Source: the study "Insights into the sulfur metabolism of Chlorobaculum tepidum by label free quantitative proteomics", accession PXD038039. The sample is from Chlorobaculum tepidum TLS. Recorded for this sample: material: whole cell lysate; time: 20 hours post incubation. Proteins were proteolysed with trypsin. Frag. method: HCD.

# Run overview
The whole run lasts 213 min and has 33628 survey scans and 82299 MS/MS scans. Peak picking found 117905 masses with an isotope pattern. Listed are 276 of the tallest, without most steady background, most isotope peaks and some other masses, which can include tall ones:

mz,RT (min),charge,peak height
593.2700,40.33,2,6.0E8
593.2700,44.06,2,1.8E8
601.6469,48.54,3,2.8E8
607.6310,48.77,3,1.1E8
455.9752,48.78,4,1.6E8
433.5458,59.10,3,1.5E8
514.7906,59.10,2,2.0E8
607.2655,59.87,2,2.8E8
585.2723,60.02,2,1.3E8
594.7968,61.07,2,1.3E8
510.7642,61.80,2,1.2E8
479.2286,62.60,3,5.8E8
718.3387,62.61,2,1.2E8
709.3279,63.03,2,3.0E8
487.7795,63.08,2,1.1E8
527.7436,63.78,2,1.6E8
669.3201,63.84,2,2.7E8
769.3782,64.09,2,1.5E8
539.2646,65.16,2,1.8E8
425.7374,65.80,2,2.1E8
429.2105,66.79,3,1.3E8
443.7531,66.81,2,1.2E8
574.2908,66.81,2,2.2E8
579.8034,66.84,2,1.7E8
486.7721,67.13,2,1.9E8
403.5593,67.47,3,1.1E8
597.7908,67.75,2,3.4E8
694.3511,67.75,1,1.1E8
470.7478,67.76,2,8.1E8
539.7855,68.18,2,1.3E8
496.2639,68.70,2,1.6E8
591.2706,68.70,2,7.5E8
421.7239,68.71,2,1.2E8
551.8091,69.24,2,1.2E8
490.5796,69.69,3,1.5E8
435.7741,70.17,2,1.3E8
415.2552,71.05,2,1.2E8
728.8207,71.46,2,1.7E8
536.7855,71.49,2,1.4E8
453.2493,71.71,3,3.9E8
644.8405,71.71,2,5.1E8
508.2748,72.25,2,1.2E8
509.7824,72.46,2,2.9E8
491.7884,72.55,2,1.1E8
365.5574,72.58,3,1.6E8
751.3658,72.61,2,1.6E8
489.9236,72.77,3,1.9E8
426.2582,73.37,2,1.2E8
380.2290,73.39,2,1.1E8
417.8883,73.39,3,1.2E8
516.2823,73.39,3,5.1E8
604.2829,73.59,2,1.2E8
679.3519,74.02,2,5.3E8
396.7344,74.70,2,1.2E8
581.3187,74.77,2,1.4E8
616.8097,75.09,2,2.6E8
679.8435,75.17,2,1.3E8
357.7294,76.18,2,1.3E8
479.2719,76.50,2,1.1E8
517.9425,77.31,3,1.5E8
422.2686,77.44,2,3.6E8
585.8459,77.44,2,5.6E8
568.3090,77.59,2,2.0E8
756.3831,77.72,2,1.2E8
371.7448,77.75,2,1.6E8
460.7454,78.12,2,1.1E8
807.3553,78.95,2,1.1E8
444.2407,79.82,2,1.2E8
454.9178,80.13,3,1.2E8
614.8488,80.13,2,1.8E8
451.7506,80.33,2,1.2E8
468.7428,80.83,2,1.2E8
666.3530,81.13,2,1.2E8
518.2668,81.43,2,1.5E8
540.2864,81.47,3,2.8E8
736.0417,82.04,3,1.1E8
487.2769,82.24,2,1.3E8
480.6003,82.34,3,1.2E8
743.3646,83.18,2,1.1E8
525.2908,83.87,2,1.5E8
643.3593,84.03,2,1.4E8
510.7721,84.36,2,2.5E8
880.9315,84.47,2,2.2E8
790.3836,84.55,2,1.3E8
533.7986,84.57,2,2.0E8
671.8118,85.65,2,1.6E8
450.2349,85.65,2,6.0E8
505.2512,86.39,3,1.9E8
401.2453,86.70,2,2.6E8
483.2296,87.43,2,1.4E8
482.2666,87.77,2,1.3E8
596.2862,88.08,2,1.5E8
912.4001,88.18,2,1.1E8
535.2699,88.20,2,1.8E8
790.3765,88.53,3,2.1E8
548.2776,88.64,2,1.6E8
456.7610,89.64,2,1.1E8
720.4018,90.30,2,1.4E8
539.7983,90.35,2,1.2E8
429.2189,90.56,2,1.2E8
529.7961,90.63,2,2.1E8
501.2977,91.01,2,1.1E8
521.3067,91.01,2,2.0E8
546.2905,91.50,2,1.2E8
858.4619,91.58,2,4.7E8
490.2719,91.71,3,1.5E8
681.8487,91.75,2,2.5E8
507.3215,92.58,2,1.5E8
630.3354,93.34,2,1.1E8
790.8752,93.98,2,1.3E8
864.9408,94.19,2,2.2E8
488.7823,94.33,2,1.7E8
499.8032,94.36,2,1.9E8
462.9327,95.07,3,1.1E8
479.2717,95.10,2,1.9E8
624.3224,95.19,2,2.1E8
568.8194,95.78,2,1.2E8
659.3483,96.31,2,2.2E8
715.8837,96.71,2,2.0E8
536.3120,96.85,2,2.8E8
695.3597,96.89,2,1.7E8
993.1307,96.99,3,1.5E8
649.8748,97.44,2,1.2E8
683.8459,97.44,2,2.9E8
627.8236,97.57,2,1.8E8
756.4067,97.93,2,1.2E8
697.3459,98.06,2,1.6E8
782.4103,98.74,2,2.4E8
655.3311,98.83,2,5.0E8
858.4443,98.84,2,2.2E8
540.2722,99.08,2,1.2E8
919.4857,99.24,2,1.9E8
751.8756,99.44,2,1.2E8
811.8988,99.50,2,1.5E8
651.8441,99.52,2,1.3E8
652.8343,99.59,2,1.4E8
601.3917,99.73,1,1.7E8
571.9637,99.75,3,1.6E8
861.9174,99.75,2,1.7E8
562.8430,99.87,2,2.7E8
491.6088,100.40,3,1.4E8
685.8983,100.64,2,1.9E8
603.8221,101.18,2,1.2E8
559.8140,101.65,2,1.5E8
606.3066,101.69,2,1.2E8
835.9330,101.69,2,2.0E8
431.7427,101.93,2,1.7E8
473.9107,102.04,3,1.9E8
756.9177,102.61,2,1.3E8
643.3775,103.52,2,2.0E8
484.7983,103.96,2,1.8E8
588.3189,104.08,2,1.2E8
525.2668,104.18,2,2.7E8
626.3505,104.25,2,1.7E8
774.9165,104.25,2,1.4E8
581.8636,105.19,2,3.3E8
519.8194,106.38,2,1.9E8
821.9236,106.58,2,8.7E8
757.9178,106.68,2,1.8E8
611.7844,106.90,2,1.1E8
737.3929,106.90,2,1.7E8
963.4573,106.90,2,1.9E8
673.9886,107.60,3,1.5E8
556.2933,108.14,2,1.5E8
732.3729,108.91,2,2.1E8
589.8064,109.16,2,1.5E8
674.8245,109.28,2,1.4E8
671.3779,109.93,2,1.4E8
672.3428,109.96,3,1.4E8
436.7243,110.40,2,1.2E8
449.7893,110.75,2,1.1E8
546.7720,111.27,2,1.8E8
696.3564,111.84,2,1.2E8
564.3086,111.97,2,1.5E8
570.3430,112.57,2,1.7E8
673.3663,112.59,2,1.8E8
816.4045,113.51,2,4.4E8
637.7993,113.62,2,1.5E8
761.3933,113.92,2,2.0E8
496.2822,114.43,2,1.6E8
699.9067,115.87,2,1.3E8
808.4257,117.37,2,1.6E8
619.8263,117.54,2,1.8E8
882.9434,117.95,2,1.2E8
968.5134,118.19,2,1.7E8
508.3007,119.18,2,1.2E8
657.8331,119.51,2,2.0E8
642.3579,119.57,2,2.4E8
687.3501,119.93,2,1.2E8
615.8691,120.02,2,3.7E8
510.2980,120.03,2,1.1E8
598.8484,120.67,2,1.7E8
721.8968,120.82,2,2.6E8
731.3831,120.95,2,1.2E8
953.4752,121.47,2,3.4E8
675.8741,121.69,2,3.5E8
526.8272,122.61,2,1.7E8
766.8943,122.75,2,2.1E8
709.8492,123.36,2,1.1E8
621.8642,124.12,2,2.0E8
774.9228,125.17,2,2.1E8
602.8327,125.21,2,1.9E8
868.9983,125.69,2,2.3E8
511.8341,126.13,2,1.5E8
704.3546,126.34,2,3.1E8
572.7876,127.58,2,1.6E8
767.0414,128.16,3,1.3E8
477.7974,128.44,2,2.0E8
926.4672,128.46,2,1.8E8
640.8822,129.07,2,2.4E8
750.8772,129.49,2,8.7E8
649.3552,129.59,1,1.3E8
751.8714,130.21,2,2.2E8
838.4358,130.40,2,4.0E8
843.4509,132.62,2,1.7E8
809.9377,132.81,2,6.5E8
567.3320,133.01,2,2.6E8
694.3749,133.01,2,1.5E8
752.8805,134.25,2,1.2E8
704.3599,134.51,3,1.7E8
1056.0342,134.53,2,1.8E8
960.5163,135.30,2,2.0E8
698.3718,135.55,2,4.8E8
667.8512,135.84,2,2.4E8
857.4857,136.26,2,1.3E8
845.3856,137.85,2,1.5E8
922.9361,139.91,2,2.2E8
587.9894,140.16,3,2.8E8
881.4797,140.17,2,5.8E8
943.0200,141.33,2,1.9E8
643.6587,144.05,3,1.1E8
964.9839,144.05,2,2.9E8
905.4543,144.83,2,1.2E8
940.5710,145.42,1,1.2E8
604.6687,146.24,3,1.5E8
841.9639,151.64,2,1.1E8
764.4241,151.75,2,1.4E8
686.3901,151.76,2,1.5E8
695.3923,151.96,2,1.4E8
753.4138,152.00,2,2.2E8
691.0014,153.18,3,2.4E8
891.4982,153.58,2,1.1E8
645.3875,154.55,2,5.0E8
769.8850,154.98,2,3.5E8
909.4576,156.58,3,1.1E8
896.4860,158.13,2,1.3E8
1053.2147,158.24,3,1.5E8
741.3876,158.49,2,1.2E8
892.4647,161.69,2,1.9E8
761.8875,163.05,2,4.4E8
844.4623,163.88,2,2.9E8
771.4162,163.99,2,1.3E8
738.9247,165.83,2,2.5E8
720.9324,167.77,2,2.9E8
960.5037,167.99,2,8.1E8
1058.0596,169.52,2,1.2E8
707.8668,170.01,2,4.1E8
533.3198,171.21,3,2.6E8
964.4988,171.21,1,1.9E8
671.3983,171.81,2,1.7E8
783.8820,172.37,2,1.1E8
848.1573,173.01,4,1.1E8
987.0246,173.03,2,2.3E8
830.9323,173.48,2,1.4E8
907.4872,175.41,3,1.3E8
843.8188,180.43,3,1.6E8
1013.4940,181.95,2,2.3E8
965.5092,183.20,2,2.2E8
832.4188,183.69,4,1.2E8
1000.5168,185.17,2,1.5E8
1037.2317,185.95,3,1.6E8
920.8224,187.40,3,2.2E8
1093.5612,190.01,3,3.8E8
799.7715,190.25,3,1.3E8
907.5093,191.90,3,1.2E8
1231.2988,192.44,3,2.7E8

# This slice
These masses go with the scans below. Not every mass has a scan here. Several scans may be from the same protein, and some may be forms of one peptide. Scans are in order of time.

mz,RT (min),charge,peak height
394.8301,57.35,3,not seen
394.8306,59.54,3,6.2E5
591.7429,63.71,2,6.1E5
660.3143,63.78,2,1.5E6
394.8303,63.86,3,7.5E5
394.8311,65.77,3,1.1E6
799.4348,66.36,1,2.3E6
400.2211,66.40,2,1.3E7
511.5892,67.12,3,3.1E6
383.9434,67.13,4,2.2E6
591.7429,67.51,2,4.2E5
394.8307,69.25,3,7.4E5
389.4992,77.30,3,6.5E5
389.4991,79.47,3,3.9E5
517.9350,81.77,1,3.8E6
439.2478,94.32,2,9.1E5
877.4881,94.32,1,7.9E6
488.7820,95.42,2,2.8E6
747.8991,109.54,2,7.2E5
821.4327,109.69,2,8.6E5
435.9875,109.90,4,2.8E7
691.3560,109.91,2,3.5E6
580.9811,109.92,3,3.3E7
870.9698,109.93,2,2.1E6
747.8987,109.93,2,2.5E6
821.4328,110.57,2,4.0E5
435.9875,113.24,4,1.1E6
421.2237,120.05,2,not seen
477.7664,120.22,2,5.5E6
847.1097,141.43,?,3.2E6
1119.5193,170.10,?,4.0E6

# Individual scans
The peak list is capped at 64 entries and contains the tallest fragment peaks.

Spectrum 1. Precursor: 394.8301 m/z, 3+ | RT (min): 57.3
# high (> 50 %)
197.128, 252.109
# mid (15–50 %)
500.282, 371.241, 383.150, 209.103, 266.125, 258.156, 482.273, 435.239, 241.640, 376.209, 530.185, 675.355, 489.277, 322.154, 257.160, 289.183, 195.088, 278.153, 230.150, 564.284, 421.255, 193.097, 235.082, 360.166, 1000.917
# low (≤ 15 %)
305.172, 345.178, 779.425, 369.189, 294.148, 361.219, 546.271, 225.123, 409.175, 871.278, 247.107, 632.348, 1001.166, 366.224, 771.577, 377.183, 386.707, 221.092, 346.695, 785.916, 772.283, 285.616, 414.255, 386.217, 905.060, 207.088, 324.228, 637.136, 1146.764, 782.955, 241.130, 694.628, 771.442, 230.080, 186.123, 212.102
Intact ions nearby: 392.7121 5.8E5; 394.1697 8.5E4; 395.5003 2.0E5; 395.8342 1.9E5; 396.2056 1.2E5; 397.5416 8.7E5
Plausible peptides:
#1 NHMM[Oxidation]MIDM[Oxidation]K (prob. 0.80)
#2 NHMMM[Oxidation]IDM[Oxidation]K (prob. 0.05)
The doubt is over which residue is modified.
Source protein: Adenylylsulfate reductase, alpha subunit (apsA, Q8KE27)
Peak assignments for the leading candidate:
* 230.150 = y2-CH4SO
* 235.082 = b2-NH3
* 252.109 = b2
* 294.148 = y2
* 345.178 = y3-CH4SO
* 383.150 = b3
* 409.175 = y3
* 530.185 = b4

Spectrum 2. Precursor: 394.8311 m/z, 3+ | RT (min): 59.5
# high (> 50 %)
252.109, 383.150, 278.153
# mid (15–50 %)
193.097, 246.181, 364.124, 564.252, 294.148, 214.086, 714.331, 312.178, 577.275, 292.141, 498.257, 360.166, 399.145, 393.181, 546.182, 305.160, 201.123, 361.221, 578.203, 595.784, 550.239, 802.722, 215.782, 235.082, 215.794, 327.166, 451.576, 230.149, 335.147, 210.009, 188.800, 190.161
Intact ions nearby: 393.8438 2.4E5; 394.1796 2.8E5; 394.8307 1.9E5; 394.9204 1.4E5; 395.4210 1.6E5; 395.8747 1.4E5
Plausible peptides:
#1 NHM[Oxidation]M[Oxidation]MIDMK (prob. 0.60)
#2 NHMM[Oxidation]M[Oxidation]IDMK (prob. 0.20)
#3 NHM[Oxidation]MM[Oxidation]IDMK (prob. 0.15)
The doubt is over which residue is modified.
Source protein: Adenylylsulfate reductase, alpha subunit (apsA, Q8KE27)
Peak assignments for the leading candidate:
* 235.082 = b2-NH3
* 252.109 = b2
* 278.153 = y2
* 335.147 = b3-CH4SO
* 393.181 = y3
* 399.145 = b3
* 546.182 = b4

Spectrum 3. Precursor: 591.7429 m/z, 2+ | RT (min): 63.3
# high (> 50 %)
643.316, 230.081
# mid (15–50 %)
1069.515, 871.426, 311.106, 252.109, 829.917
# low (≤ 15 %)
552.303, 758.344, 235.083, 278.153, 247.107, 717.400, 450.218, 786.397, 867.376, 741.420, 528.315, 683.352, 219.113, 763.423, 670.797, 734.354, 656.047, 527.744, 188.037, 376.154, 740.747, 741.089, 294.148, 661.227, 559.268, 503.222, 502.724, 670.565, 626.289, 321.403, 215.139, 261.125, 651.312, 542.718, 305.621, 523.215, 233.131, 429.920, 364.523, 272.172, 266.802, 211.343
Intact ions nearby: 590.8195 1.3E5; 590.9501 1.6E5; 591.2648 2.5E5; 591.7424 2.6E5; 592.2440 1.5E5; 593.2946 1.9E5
Plausible peptides:
#1 NHMM[Oxidation]MIDM[Oxidation]K (prob. 0.20)
#2 NHM[Oxidation]MMIDM[Oxidation]K (prob. 0.20)
#3 NHM[Oxidation]M[Oxidation]MIDMK (prob. 0.15)
#4 NHMM[Oxidation]M[Oxidation]IDMK (prob. 0.10)
The doubt is over which residue is modified.
Source protein: Adenylylsulfate reductase, alpha subunit (apsA, Q8KE27), if the peptide is right
Peak assignments for the leading candidate:
* 235.083 = b2-NH3
* 252.109 = b2
* 294.148 = y2
* 661.227 = b5
* 867.376 = y7-CH4SO

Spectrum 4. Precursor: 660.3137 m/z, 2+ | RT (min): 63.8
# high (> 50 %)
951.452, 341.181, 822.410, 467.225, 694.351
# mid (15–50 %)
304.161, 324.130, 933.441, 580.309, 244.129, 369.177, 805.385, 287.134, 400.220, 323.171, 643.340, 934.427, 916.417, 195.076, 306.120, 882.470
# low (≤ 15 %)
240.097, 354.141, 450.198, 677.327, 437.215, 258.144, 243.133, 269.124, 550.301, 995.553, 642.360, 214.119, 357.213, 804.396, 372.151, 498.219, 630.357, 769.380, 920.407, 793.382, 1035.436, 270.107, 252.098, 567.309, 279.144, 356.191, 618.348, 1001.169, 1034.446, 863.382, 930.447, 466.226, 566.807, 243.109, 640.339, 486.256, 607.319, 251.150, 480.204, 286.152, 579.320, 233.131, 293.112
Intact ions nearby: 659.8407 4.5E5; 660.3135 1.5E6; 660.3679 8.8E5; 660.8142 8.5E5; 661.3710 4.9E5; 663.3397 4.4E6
Plausible peptides:
#1 [Glu->pyro-Glu]-ETGVEQNLYER (prob. 0.75)
Source protein: Adenylylsulfate reductase, alpha subunit (apsA, Q8KE27), if the peptide is right
Peak assignments:
* 195.076 = b2-H2O
* 243.109 = internal QN
* 252.098 = b3-H2O
* 258.144 = internal TGV
* 270.107 = b3
* 286.152 = y2-H2O
* 287.134 = y2-NH3
* 293.112 = internal YE
* 304.161 = y2
* 341.181 = a4
* 354.141 = internal EQN-H2O
* 356.191 = internal QNL
* 369.177 = b4
* 372.151 = internal EQN
* 450.198 = y3-NH3
* 467.225 = y3
* 480.204 = b5-H2O
* 498.219 = b5
* 580.309 = y4
* 677.327 = y5-NH3
* 694.351 = y5
* 804.396 = y6-H2O
* 805.385 = y6-NH3
* 822.410 = y6
* 933.441 = y7-H2O
* 934.427 = y7-NH3
* 951.452 = y7

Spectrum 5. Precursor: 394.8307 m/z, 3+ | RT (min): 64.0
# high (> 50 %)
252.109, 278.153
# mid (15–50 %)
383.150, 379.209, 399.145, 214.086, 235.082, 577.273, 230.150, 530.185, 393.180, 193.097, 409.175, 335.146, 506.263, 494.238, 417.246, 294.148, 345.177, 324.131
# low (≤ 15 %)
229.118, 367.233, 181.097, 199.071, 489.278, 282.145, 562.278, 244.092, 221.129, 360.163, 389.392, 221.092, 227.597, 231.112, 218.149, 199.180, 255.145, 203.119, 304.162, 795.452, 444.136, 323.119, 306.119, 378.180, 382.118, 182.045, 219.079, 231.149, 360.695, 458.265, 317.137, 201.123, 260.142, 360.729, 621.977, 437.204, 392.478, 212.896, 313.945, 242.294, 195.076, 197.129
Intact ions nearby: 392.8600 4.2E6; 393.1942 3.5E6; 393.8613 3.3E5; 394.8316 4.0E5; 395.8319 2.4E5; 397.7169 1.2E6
Plausible peptides:
#1 NHM[Oxidation]MM[Oxidation]IDMK (prob. 0.80)
#2 NHMM[Oxidation]M[Oxidation]IDMK (prob. 0.15)
The doubt is over which residue is modified.
Source protein: Adenylylsulfate reductase, alpha subunit (apsA, Q8KE27)
Peak assignments for the leading candidate:
* 235.082 = b2-NH3
* 252.109 = b2
* 260.142 = y2-H2O
* 278.153 = y2
* 335.146 = b3-CH4SO
* 382.118 = b3-NH3
* 393.180 = y3
* 399.145 = b3
* 506.263 = y4
* 530.185 = b4

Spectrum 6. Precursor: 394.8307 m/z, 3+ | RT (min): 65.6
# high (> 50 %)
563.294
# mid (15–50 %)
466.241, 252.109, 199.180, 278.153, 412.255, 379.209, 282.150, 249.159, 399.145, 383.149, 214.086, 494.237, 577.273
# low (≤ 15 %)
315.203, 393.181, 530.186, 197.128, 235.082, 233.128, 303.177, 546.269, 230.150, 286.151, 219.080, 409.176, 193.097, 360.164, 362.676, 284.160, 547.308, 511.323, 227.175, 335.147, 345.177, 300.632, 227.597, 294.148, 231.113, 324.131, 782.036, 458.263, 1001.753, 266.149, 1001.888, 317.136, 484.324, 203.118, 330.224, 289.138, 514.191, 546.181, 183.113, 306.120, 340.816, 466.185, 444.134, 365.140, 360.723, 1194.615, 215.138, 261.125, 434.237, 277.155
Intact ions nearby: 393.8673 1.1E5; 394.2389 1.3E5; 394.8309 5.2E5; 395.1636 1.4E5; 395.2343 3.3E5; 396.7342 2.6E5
Plausible peptides:
#1 NHMM[Oxidation]M[Oxidation]IDMK (prob. 0.60)
#2 NHM[Oxidation]MM[Oxidation]IDMK (prob. 0.15)
#3 NHM[Oxidation]M[Oxidation]MIDMK (prob. 0.10)
#4 NHMMM[Oxidation]IDM[Oxidation]K (prob. 0.05)
The doubt is over which residue is modified.
Source protein: Adenylylsulfate reductase, alpha subunit (apsA, Q8KE27)
Peak assignments for the leading candidate:
* 235.082 = b2-NH3
* 252.109 = b2
* 261.125 = y2-NH3
* 278.153 = y2
* 365.140 = b3-H2O
* 383.149 = b3
* 393.181 = y3
* 466.185 = b4-CH4SO
* 530.186 = b4

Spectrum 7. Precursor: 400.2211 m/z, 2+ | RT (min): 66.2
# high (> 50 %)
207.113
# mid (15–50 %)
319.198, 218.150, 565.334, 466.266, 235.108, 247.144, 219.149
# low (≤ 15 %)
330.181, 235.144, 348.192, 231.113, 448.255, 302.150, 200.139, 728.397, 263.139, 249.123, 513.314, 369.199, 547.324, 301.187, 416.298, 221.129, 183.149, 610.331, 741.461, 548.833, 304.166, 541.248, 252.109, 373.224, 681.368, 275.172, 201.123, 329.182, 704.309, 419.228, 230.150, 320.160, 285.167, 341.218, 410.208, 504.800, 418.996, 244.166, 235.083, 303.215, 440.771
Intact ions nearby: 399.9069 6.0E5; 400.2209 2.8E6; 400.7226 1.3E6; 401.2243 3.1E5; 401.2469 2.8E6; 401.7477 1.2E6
Plausible peptides:
#1 AYVFTAK (prob. 0.99)
Source protein: Adenylylsulfate reductase, alpha subunit (apsA, Q8KE27)
Peak assignments:
* 200.139 = y2-H2O
* 201.123 = y2-NH3
* 207.113 = a2
* 218.150 = y2
* 219.149 = internal VF-CO
* 221.129 = internal FT-CO
* 231.113 = internal FT-H2O
* 235.108 = b2
* 235.144 = internal YV-CO
* 247.144 = internal VF
* 249.123 = internal FT
* 263.139 = internal YV
* 301.187 = y3-H2O
* 302.150 = internal FTA-H2O
* 319.198 = y3
* 320.160 = internal FTA
* 330.181 = internal VFT-H2O
* 348.192 = internal VFT
* 410.208 = internal YVF
* 419.228 = internal VFTA
* 448.255 = y4-H2O
* 466.266 = y4
* 547.324 = y5-H2O
* 565.334 = y5
* 728.397 = y6

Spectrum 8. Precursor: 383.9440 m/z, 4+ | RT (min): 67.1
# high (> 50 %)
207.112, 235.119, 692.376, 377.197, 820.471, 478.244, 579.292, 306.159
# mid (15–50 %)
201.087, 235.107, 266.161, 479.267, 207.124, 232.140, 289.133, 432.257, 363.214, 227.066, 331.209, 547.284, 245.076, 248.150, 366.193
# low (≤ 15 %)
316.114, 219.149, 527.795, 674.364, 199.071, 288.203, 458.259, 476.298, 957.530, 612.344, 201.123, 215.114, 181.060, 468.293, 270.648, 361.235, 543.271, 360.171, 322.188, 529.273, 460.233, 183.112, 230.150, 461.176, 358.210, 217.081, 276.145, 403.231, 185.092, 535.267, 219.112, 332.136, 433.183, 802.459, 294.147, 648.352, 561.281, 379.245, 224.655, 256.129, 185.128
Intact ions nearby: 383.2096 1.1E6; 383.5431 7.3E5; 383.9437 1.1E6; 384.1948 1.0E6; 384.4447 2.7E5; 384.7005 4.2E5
Plausible peptides:
#1 YAEDPHKLTTAMR (prob. 0.99)
Source protein: Adenylylsulfate reductase, alpha subunit (apsA, Q8KE27)
Peak assignments:
* 201.087 = internal AE
* 207.112 = a2
* 207.124 = internal PH-CO
* 217.081 = internal ED-CO
* 227.066 = internal ED-H2O
* 235.107 = b2
* 235.119 = internal PH
* 245.076 = internal ED
* 266.161 = internal HK
* 289.133 = y2-NH3
* 306.159 = y2
* 316.114 = internal AED
* 360.171 = y3-NH3
* 363.214 = internal PHK
* 377.197 = y3
* 379.245 = internal HKL
* 460.233 = y4-H2O
* 476.298 = internal PHKL
* 478.244 = y4
* 479.267 = y8++
* 527.795 = y9++
* 561.281 = y5-H2O
* 579.292 = y5
* 674.364 = y6-H2O
* 692.376 = y6
* 802.459 = y7-H2O
* 820.471 = y7
* 957.530 = y8

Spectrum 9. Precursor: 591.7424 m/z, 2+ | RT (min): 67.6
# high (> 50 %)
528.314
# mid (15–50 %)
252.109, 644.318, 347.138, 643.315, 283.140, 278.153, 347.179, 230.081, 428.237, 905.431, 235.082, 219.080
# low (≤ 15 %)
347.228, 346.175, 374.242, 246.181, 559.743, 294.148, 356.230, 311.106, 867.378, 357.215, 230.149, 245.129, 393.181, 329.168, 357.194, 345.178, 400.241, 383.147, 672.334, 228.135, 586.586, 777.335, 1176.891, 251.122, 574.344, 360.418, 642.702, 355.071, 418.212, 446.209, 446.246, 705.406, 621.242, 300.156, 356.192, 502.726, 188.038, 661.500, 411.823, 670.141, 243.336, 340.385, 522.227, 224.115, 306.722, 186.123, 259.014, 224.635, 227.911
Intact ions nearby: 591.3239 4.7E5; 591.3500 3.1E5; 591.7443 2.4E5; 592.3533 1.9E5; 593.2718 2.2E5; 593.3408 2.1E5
Plausible peptides:
#1 NHMM[Oxidation]M[Oxidation]IDMK (prob. 0.75)
#2 NHM[Oxidation]M[Oxidation]MIDMK (prob. 0.05)
The doubt is over which residue is modified.
Source protein: Adenylylsulfate reductase, alpha subunit (apsA, Q8KE27), if the peptide is right
Peak assignments for the leading candidate:
* 224.115 = a2
* 235.082 = b2-NH3
* 252.109 = b2
* 278.153 = y2
* 383.147 = b3
* 393.181 = y3
* 559.743 = p-CH4SO++
* 867.378 = y7-CH4SO

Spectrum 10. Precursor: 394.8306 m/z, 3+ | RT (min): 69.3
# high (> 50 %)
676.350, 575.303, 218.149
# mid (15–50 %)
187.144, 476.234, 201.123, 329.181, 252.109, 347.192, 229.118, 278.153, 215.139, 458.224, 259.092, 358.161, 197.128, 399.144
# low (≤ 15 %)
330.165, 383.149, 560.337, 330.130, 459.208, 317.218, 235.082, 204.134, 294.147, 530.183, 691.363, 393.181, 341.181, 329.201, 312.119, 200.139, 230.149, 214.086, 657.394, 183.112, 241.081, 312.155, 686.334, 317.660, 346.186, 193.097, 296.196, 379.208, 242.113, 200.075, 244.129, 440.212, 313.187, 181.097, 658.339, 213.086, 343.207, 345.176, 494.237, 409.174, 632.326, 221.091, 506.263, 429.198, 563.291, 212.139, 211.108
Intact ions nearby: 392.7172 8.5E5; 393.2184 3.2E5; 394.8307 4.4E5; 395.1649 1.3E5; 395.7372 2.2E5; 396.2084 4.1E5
Plausible peptides:
#1 NHM[Oxidation]MM[Oxidation]IDMK (prob. 0.60)
#2 NHMM[Oxidation]M[Oxidation]IDMK (prob. 0.15)
#3 NHM[Oxidation]M[Oxidation]MIDMK (prob. 0.05)
The doubt is over which residue is modified.
Source protein: Adenylylsulfate reductase, alpha subunit (apsA, Q8KE27)
Peak assignments for the leading candidate:
* 200.075 = b3++
* 235.082 = b2-NH3
* 252.109 = b2
* 278.153 = y2
* 393.181 = y3
* 399.144 = b3
* 506.263 = y4
* 530.183 = b4

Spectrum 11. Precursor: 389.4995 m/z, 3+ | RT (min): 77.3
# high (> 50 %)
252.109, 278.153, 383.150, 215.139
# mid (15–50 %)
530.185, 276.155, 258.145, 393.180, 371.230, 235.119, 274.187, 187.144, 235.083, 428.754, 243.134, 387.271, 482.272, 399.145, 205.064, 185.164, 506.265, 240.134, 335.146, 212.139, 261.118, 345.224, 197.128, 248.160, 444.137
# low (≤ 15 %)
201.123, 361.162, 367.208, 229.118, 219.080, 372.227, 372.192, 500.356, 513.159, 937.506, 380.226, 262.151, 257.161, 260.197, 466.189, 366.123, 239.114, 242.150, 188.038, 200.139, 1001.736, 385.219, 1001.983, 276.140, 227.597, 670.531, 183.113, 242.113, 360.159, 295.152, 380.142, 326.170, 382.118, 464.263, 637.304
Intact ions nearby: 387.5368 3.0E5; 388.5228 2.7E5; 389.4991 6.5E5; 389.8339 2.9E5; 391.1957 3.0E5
Plausible peptides:
#1 NHMM[Oxidation]MIDMK (prob. 0.65)
#2 NHM[Oxidation]MMIDMK (prob. 0.30)
The doubt is over which residue is modified.
Source protein: Adenylylsulfate reductase, alpha subunit (apsA, Q8KE27)
Peak assignments for the leading candidate:
* 235.083 = b2-NH3
* 252.109 = b2
* 278.153 = y2
* 360.159 = internal MID
* 366.123 = b3-NH3
* 383.150 = b3
* 393.180 = y3
* 466.189 = b4-CH4SO
* 506.265 = y4
* 513.159 = b4-NH3
* 530.185 = b4
* 637.304 = y5

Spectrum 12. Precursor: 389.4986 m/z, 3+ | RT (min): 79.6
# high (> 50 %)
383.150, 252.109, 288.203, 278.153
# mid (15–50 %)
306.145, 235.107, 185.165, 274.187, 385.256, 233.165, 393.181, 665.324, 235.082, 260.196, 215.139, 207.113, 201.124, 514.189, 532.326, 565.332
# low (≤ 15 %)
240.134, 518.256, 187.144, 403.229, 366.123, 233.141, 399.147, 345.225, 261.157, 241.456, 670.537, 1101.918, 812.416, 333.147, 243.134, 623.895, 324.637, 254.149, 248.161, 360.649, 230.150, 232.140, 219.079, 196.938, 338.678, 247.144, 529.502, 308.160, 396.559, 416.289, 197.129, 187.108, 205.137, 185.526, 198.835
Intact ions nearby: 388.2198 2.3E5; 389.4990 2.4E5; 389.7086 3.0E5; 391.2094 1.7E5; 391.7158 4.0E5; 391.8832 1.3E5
Plausible peptides:
#1 NHMMM[Oxidation]IDMK (prob. 0.95)
Source protein: Adenylylsulfate reductase, alpha subunit (apsA, Q8KE27)
Peak assignments:
* 235.082 = b2-NH3
* 252.109 = b2
* 278.153 = y2
* 366.123 = b3-NH3
* 383.150 = b3
* 393.181 = y3
* 514.189 = b4

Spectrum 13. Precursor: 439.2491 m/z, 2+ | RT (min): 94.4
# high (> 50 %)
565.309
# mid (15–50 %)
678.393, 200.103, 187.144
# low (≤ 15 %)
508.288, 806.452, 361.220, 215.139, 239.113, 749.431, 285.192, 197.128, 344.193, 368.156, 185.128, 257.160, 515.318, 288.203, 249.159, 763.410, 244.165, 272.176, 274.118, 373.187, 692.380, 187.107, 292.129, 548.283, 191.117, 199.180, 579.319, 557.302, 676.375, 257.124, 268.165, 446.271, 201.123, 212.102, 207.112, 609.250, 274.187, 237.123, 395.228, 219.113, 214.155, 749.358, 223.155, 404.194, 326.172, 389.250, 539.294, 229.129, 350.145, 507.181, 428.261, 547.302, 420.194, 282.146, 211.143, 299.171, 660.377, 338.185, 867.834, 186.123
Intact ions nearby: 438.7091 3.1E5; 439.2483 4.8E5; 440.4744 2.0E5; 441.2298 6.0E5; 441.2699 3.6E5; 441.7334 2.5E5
Plausible peptides:
#1 AGAIGFSVR (prob. 0.99)
Source protein: Adenylylsulfate reductase, alpha subunit (apsA, Q8KE27)
Peak assignments:
* 185.128 = internal AI
* 187.107 = internal SV
* 200.103 = b3
* 257.160 = y2-NH3
* 274.118 = internal GFS-H2O
* 274.187 = y2
* 292.129 = internal GFS
* 299.171 = internal GAIG
* 344.193 = y3-NH3
* 361.220 = y3
* 508.288 = y4
* 547.302 = y5-H2O
* 548.283 = y5-NH3
* 565.309 = y5
* 660.377 = y6-H2O
* 678.393 = y6
* 749.431 = y7
* 806.452 = y8

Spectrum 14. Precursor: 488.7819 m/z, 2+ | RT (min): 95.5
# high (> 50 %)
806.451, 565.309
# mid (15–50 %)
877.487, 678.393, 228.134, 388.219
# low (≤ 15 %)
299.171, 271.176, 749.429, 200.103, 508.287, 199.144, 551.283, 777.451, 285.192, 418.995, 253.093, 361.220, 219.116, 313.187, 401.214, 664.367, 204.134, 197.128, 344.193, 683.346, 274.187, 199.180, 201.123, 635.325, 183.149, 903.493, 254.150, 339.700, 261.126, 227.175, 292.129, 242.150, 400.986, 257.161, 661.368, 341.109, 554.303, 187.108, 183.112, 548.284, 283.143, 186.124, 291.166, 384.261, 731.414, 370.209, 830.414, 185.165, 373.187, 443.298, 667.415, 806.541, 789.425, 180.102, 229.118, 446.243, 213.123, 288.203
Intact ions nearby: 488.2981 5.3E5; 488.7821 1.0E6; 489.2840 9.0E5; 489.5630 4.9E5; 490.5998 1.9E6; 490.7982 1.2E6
Compared with scan 13, this peptide measures about 99.07 Da heavier. The peaks in common include that scan's y2, y3, y4, y5, y6, y7 and y8. Moved by the same mass: that scan's b3 to 299.171 (b4 here).
Plausible peptides:
#1 VAGAIGFSVR (prob. 0.99)
Source protein: Adenylylsulfate reductase, alpha subunit (apsA, Q8KE27)
Peak assignments:
* 187.108 = internal SV
* 200.103 = internal AGA
* 228.134 = b3
* 242.150 = internal GAI
* 257.161 = y2-NH3
* 271.176 = a4
* 274.187 = y2
* 292.129 = internal GFS
* 299.171 = b4
* 313.187 = internal AGAI
* 339.700 = y6++
* 344.193 = y3-NH3
* 361.220 = y3
* 508.287 = y4
* 548.284 = y5-NH3
* 565.309 = y5
* 661.368 = y6-NH3
* 678.393 = y6
* 731.414 = y7-H2O
* 749.429 = y7
* 789.425 = y8-NH3
* 806.451 = y8
* 877.487 = y9

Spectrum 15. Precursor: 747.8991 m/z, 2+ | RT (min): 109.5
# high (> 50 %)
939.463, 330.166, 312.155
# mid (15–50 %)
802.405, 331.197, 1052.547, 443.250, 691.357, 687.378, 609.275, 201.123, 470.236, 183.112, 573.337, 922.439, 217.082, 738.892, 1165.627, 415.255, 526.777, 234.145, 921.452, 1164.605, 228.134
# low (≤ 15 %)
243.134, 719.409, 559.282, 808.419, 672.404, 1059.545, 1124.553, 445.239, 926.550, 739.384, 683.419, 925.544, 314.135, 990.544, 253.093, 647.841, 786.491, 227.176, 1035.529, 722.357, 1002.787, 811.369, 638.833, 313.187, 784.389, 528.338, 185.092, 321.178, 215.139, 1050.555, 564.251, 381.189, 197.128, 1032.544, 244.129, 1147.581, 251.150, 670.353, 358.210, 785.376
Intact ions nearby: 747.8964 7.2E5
Plausible peptides:
#1 ISELIHDKNNPSK (prob. 0.99)
Source protein: Adenylylsulfate reductase, alpha subunit (apsA, Q8KE27)
Peak assignments:
* 183.112 = b2-H2O
* 185.092 = internal PS
* 201.123 = b2
* 215.139 = internal EL-CO
* 217.082 = internal SE
* 227.176 = internal LI
* 234.145 = y2
* 243.134 = internal EL
* 244.129 = internal DK
* 251.150 = internal IH
* 253.093 = internal HD
* 312.155 = b3-H2O
* 313.187 = y3-H2O
* 330.166 = b3
* 331.197 = y3
* 381.189 = internal HDK
* 415.255 = a4
* 443.250 = b4
* 445.239 = y4
* 470.236 = y8++
* 526.777 = y9++
* 559.282 = y5
* 638.833 = y11-H2O++
* 647.841 = y11++
* 670.353 = y6-NH3
* 687.378 = y6
* 691.357 = y12++
* 738.892 = p-H2O++
* 739.384 = p-NH3++
* 784.389 = y7-H2O
* 785.376 = y7-NH3
* 802.405 = y7
* 808.419 = b7
* 921.452 = y8-H2O
* 922.439 = y8-NH3
* 939.463 = y8
* 1032.544 = b9-H2O
* 1035.529 = y9-NH3
* 1050.555 = b9
* 1052.547 = y9
* 1147.581 = b10-NH3
* 1164.605 = b10
* 1165.627 = y10

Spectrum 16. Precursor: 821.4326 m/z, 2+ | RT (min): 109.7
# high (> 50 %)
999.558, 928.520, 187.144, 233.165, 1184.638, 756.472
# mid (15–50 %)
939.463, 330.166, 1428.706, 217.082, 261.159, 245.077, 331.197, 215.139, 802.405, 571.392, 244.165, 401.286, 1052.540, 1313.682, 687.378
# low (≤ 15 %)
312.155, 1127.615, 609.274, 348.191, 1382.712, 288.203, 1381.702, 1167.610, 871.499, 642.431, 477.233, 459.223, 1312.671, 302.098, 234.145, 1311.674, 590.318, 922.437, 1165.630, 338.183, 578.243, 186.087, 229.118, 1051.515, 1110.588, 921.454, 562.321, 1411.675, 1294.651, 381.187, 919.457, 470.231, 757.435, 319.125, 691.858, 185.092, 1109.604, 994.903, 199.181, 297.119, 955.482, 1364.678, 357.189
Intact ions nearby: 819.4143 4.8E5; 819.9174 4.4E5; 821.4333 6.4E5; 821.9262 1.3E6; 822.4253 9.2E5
Relative to scan 15, this peptide measures about 147.07 Da heavier. Shared peaks include scan 15's y2, y3, y6, y7, y8, y8++, y9 and y10. Shifted by that mass: scan 15's b2 to 348.191 (b3 here), b3 to 477.233 (b4 here), b4 to 590.318 (b5 here), b7 to 955.482 (b8 here), b10 to 1311.674 (b11 here).
Plausible peptides:
#1 FISELIHDKNNPSK (prob. 0.99)
Source protein: Adenylylsulfate reductase, alpha subunit (apsA, Q8KE27)
Peak assignments:
* 233.165 = a2
* 234.145 = y2
* 261.159 = b2
* 312.155 = internal ISE-H2O
* 330.166 = internal ISE
* 331.197 = y3
* 348.191 = b3
* 357.189 = internal KNN
* 381.187 = internal HDK
* 459.223 = b4-H2O
* 470.231 = y8++
* 477.233 = b4
* 562.321 = a5
* 590.318 = b5
* 687.378 = y6
* 802.405 = y7
* 921.454 = y8-H2O
* 922.437 = y8-NH3
* 939.463 = y8
* 955.482 = b8
* 1052.540 = y9
* 1165.630 = y10
* 1311.674 = b11
* 1312.671 = b11 iso1
* 1313.682 = b11 iso2
* 1364.678 = y12-NH3
* 1381.702 = y12
* 1382.712 = y12 iso1

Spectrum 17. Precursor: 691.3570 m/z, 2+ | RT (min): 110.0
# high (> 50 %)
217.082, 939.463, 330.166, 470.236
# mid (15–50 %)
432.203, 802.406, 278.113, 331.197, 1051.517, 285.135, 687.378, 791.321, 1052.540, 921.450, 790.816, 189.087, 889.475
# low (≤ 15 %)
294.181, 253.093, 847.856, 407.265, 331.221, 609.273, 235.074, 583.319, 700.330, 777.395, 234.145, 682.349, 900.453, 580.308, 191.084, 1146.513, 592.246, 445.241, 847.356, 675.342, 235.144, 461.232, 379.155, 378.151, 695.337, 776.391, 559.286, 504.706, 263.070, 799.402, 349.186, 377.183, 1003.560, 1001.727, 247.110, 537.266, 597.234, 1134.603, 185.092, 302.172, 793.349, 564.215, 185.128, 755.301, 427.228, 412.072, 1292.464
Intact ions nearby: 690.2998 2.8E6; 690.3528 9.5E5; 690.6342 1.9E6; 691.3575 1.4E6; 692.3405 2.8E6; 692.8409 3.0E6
Relative to scan 15, the neutral mass is about 113.08 Da lighter. Shared peaks include that scan's y3, y4, y5, y6, y7, y8, y8++ and y9. Shifted by that mass: scan 15's b3 to 217.082 (b2 here), b4 to 330.166 (b3 here), b7 to 695.337 (b6 here), b10 to 1051.517 (b9 here).
Plausible peptides:
#1 SELIHDKNNPSK (prob. 0.99)
Source protein: Adenylylsulfate reductase, alpha subunit (apsA, Q8KE27)
Peak assignments:
* 185.092 = internal PS
* 189.087 = a2
* 217.082 = b2
* 234.145 = y2
* 253.093 = internal HD
* 302.172 = a3
* 330.166 = b3
* 331.197 = y3
* 427.228 = y4-H2O
* 445.241 = y4
* 461.232 = y8-H2O++
* 470.236 = y8++
* 559.286 = y5
* 580.308 = b5
* 583.319 = y10++
* 682.349 = p-H2O++
* 687.378 = y6
* 695.337 = b6
* 802.406 = y7
* 921.450 = y8-H2O
* 939.463 = y8
* 1051.517 = b9
* 1052.540 = y9

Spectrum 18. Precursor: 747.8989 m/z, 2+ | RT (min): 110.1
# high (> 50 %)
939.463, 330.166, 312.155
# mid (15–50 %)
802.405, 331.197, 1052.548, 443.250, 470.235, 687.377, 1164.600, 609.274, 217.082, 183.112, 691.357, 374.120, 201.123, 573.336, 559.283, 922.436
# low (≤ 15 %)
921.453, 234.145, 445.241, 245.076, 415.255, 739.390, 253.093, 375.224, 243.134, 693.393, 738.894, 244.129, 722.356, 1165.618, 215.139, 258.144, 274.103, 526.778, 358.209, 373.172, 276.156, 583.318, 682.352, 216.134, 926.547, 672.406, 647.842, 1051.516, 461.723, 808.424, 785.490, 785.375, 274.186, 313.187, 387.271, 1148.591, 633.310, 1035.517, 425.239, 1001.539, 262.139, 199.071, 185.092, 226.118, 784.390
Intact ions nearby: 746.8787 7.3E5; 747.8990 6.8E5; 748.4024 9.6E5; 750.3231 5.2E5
The same precursor as scan 15. Recurring here: that scan's y6, y7, y8, y8++, y9, y9++, y11++ and y12++.
Plausible peptides:
#1 ISELIHDKNNPSK (prob. 0.99)
Source protein: Adenylylsulfate reductase, alpha subunit (apsA, Q8KE27)
Peak assignments:
* 183.112 = b2-H2O
* 185.092 = internal PS
* 199.071 = internal SE-H2O
* 201.123 = b2
* 215.139 = internal EL-CO
* 216.134 = y2-H2O
* 217.082 = internal SE
* 234.145 = y2
* 243.134 = internal EL
* 244.129 = internal DK
* 253.093 = internal HD
* 312.155 = b3-H2O
* 313.187 = y3-H2O
* 330.166 = b3
* 331.197 = y3
* 415.255 = a4
* 425.239 = b4-H2O
* 443.250 = b4
* 445.241 = y4
* 461.723 = y8-NH3++
* 470.235 = y8++
* 526.778 = y9++
* 559.283 = y5
* 583.318 = y10++
* 647.842 = y11++
* 682.352 = y12-H2O++
* 687.377 = y6
* 691.357 = y12++
* 693.393 = b6
* 738.894 = p-H2O++
* 739.390 = p-NH3++
* 784.390 = y7-H2O
* 785.375 = y7-NH3
* 802.405 = y7
* 808.424 = b7
* 921.453 = y8-H2O
* 922.436 = y8-NH3
* 939.463 = y8
* 1035.517 = y9-NH3
* 1052.548 = y9
* 1164.600 = b10

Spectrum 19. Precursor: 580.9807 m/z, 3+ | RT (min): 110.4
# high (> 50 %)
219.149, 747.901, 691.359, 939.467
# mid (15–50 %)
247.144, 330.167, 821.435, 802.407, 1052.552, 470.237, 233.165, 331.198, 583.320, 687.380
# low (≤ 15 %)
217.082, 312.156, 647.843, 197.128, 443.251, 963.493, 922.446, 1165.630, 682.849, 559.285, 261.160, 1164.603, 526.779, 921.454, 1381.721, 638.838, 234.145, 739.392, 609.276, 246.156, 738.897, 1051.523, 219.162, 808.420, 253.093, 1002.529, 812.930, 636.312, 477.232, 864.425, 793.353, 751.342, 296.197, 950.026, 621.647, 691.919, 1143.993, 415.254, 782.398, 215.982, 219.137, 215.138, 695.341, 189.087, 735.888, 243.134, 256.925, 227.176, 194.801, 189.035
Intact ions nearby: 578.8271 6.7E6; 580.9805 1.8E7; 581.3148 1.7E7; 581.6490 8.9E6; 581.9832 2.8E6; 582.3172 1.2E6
Relative to scan 16, the neutral mass is about 99.07 Da heavier. Shared peaks include that scan's y3, y6, y7, y8, y8++, y9, y10 and y12.
Plausible peptides:
#1 VFISELIHDKNNPSK (prob. 0.99)
Source protein: Adenylylsulfate reductase, alpha subunit (apsA, Q8KE27)
Peak assignments:
* 189.087 = internal SE-CO
* 215.138 = internal EL-CO
* 217.082 = internal SE
* 219.149 = a2
* 227.176 = internal LI
* 233.165 = internal FI-CO
* 234.145 = y2
* 243.134 = internal EL
* 247.144 = b2
* 253.093 = internal HD
* 261.160 = internal FI
* 312.156 = internal ISE-H2O
* 330.167 = internal ISE
* 331.198 = y3
* 443.251 = internal ISEL
* 470.237 = y8++
* 477.232 = internal FISE
* 526.779 = y9++
* 559.285 = y5
* 583.320 = y10++
* 638.838 = y11-H2O++
* 647.843 = y11++
* 682.849 = y12-NH3++
* 687.380 = y6
* 691.359 = y12++
* 738.897 = y13-H2O++
* 739.392 = y13-NH3++
* 747.901 = y13++
* 802.407 = y7
* 812.930 = y14-NH3++
* 821.435 = y14++
* 921.454 = y8-H2O
* 922.446 = y8-NH3
* 939.467 = y8
* 1052.552 = y9
* 1165.630 = y10
* 1381.721 = y12

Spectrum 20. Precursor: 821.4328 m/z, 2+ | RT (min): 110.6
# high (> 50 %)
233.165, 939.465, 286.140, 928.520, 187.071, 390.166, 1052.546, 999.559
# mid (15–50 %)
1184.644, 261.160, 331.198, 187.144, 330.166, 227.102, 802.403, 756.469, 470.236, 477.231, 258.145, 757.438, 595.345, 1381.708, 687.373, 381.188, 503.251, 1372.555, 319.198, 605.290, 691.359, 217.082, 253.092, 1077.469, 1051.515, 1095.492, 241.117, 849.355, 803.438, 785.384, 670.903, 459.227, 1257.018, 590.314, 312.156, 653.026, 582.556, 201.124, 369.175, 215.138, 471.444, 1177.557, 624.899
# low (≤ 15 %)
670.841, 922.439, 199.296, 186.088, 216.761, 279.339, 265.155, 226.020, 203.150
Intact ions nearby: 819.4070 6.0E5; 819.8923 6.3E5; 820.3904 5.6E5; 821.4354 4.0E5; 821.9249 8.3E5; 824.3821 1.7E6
Same precursor as scan 16. Shared peaks include scan 16's b5, y3, y6, y7, y8, y8++, y9 and y12.
Plausible peptides:
#1 FISELIHDKNNPSK (prob. 0.99)
Source protein: Adenylylsulfate reductase, alpha subunit (apsA, Q8KE27)
Peak assignments:
* 233.165 = a2
* 261.160 = b2
* 312.156 = internal ISE-H2O
* 330.166 = internal ISE
* 331.198 = y3
* 381.188 = internal HDK
* 459.227 = b4-H2O
* 470.236 = y8++
* 477.231 = b4
* 590.314 = b5
* 687.373 = y6
* 691.359 = y12++
* 785.384 = y7-NH3
* 802.403 = y7
* 922.439 = y8-NH3
* 939.465 = y8
* 1052.546 = y9
* 1381.708 = y12

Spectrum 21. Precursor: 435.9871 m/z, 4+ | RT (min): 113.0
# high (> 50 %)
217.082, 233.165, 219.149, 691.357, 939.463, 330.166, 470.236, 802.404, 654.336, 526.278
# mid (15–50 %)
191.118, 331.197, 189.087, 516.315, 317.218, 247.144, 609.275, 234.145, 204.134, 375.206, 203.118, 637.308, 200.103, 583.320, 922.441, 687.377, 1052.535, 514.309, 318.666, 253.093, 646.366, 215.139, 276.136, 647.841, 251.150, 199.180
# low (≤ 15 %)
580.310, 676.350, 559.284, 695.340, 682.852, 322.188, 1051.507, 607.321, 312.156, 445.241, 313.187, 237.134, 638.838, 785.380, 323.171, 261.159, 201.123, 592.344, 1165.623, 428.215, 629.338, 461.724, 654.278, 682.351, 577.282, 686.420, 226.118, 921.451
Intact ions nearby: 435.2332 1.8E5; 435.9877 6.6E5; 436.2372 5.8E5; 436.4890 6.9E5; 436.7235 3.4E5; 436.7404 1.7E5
The same neutral mass as scan 19, at another charge, but 3 min later. Recurring here: scan 19's y6, y7, y8, y8++, y10, y10++, y11++ and y12++.
Plausible peptides:
#1 VFISELIHDKNNPSK (prob. 0.99)
Source protein: Adenylylsulfate reductase, alpha subunit (apsA, Q8KE27)
Peak assignments:
* 189.087 = internal SE-CO
* 201.123 = internal IS
* 217.082 = internal SE
* 219.149 = a2
* 233.165 = internal FI-CO
* 234.145 = y2
* 247.144 = b2
* 251.150 = internal IH
* 253.093 = internal HD
* 261.159 = internal FI
* 312.156 = internal ISE-H2O
* 313.187 = y3-H2O
* 330.166 = internal ISE
* 331.197 = y3
* 428.215 = y4-NH3
* 445.241 = y4
* 461.724 = y8-NH3++
* 470.236 = y8++
* 559.284 = y5
* 583.320 = y10++
* 638.838 = y11-H2O++
* 647.841 = y11++
* 682.351 = y12-H2O++
* 682.852 = y12-H2O++ iso1
* 687.377 = y6
* 691.357 = y12++
* 785.380 = y7-NH3
* 802.404 = y7
* 921.451 = y8-H2O
* 922.441 = y8-NH3
* 939.463 = y8
* 1165.623 = y10

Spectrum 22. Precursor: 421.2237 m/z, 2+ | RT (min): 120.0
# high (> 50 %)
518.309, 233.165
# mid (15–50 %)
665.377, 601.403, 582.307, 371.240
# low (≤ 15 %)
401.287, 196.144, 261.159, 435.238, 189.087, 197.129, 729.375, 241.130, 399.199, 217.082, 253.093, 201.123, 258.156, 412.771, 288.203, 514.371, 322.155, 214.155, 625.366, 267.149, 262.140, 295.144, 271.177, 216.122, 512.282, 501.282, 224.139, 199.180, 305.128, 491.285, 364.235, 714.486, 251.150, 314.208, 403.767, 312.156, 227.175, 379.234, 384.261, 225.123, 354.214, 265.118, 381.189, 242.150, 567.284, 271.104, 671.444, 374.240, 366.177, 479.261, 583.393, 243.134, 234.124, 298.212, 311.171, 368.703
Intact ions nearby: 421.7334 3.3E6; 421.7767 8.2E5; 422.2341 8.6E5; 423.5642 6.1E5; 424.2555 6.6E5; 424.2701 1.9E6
Compared with scan 17, this peptide measures about 540.27 Da lighter. The peaks in common include that scan's b2. Moved by the same mass: scan 17's y7 to 262.140 (y2 here), y8 to 399.199 (y3 here), y9 to 512.282 (y4 here).
Plausible peptides:
#1 SELIHDK (prob. 0.60)
Source protein: Adenylylsulfate reductase, alpha subunit (apsA, Q8KE27), if the peptide is right
Peak assignments:
* 189.087 = a2
* 217.082 = b2
* 262.140 = y2
* 312.156 = b3-H2O
* 368.703 = y6-H2O++
* 381.189 = y3-H2O
* 399.199 = y3
* 512.282 = y4
* 625.366 = y5

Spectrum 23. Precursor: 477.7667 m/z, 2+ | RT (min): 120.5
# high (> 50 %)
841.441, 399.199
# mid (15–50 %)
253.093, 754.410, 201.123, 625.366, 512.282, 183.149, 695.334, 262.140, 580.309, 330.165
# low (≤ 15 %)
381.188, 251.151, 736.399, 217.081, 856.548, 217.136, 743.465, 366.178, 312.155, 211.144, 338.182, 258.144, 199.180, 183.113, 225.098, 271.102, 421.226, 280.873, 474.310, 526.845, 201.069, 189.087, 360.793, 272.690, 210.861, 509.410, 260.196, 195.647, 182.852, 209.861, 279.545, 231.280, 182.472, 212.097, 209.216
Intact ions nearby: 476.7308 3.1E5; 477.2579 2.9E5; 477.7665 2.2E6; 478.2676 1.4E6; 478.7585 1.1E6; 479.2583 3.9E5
Relative to scan 18, this peptide measures about 540.26 Da lighter. The peaks in common include scan 18's b2 and b3. Shifted by that mass, divided by the ion's charge: scan 18's y7 to 262.140 (y2 here), y8 to 399.199 (y3 here), y9 to 512.282 (y4 here), y12++ to 421.226 (y7++ here).
Plausible peptides:
#1 ISELIHDK (prob. 0.99)
Source protein: Adenylylsulfate reductase, alpha subunit (apsA, Q8KE27)
Peak assignments:
* 183.113 = b2-H2O
* 189.087 = internal SE-CO
* 201.123 = b2
* 217.081 = internal SE
* 225.098 = internal HD-CO
* 251.151 = internal IH
* 253.093 = internal HD
* 262.140 = y2
* 312.155 = b3-H2O
* 330.165 = b3
* 366.178 = internal IHD
* 381.188 = y3-H2O
* 399.199 = y3
* 421.226 = y7++
* 512.282 = y4
* 625.366 = y5
* 736.399 = y6-H2O
* 754.410 = y6
* 841.441 = y7

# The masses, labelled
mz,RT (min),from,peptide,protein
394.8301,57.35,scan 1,NHMM[Oxidation]MIDM[Oxidation]K (site uncertain),apsA
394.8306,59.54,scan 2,NHM[Oxidation]M[Oxidation]MIDMK (site uncertain),apsA
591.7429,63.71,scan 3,NHMM[Oxidation]MIDM[Oxidation]K (only a guess),"apsA, if the peptide is right"
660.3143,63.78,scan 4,[Glu->pyro-Glu]-ETGVEQNLYER (uncertain),"apsA, if the peptide is right"
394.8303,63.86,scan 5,NHM[Oxidation]MM[Oxidation]IDMK (site uncertain),apsA
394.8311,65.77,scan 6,NHMM[Oxidation]M[Oxidation]IDMK (site uncertain),apsA
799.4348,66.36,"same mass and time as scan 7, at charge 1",AYVFTAK,apsA
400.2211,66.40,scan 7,AYVFTAK,apsA
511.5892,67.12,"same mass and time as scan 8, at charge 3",YAEDPHKLTTAMR,apsA
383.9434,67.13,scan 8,YAEDPHKLTTAMR,apsA
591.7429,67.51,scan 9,NHMM[Oxidation]M[Oxidation]IDMK (uncertain),"apsA, if the peptide is right"
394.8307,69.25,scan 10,NHM[Oxidation]MM[Oxidation]IDMK (site uncertain),apsA
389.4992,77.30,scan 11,NHMM[Oxidation]MIDMK (site uncertain),apsA
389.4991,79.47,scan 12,NHMMM[Oxidation]IDMK,apsA
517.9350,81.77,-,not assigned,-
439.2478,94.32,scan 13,AGAIGFSVR,apsA
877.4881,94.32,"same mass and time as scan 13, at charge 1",AGAIGFSVR,apsA
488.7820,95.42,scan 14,VAGAIGFSVR,apsA
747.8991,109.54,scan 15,ISELIHDKNNPSK,apsA
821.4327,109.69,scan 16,FISELIHDKNNPSK,apsA
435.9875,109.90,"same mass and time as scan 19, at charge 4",VFISELIHDKNNPSK,apsA
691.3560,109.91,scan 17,SELIHDKNNPSK,apsA
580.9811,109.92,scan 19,VFISELIHDKNNPSK,apsA
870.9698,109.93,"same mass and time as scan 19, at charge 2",VFISELIHDKNNPSK,apsA
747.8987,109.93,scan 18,ISELIHDKNNPSK,apsA
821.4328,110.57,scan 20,FISELIHDKNNPSK,apsA
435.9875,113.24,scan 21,VFISELIHDKNNPSK,apsA
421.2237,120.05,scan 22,SELIHDK (uncertain),"apsA, if the peptide is right"
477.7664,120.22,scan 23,ISELIHDK,apsA
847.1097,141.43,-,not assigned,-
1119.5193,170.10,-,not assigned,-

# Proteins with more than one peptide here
- Scans 1, 2, 5, 6, 7, 8, 10, 11, 12, 13, 14, 15, 16, 17, 18, 19, 20, 21 and 23: 10 peptides of Adenylylsulfate reductase, alpha subunit (apsA, Q8KE27). These scans cover residues 190-214, 218-224 and 323-344 of its 658 residues. Scans 3, 4, 9 and 22 may belong here too.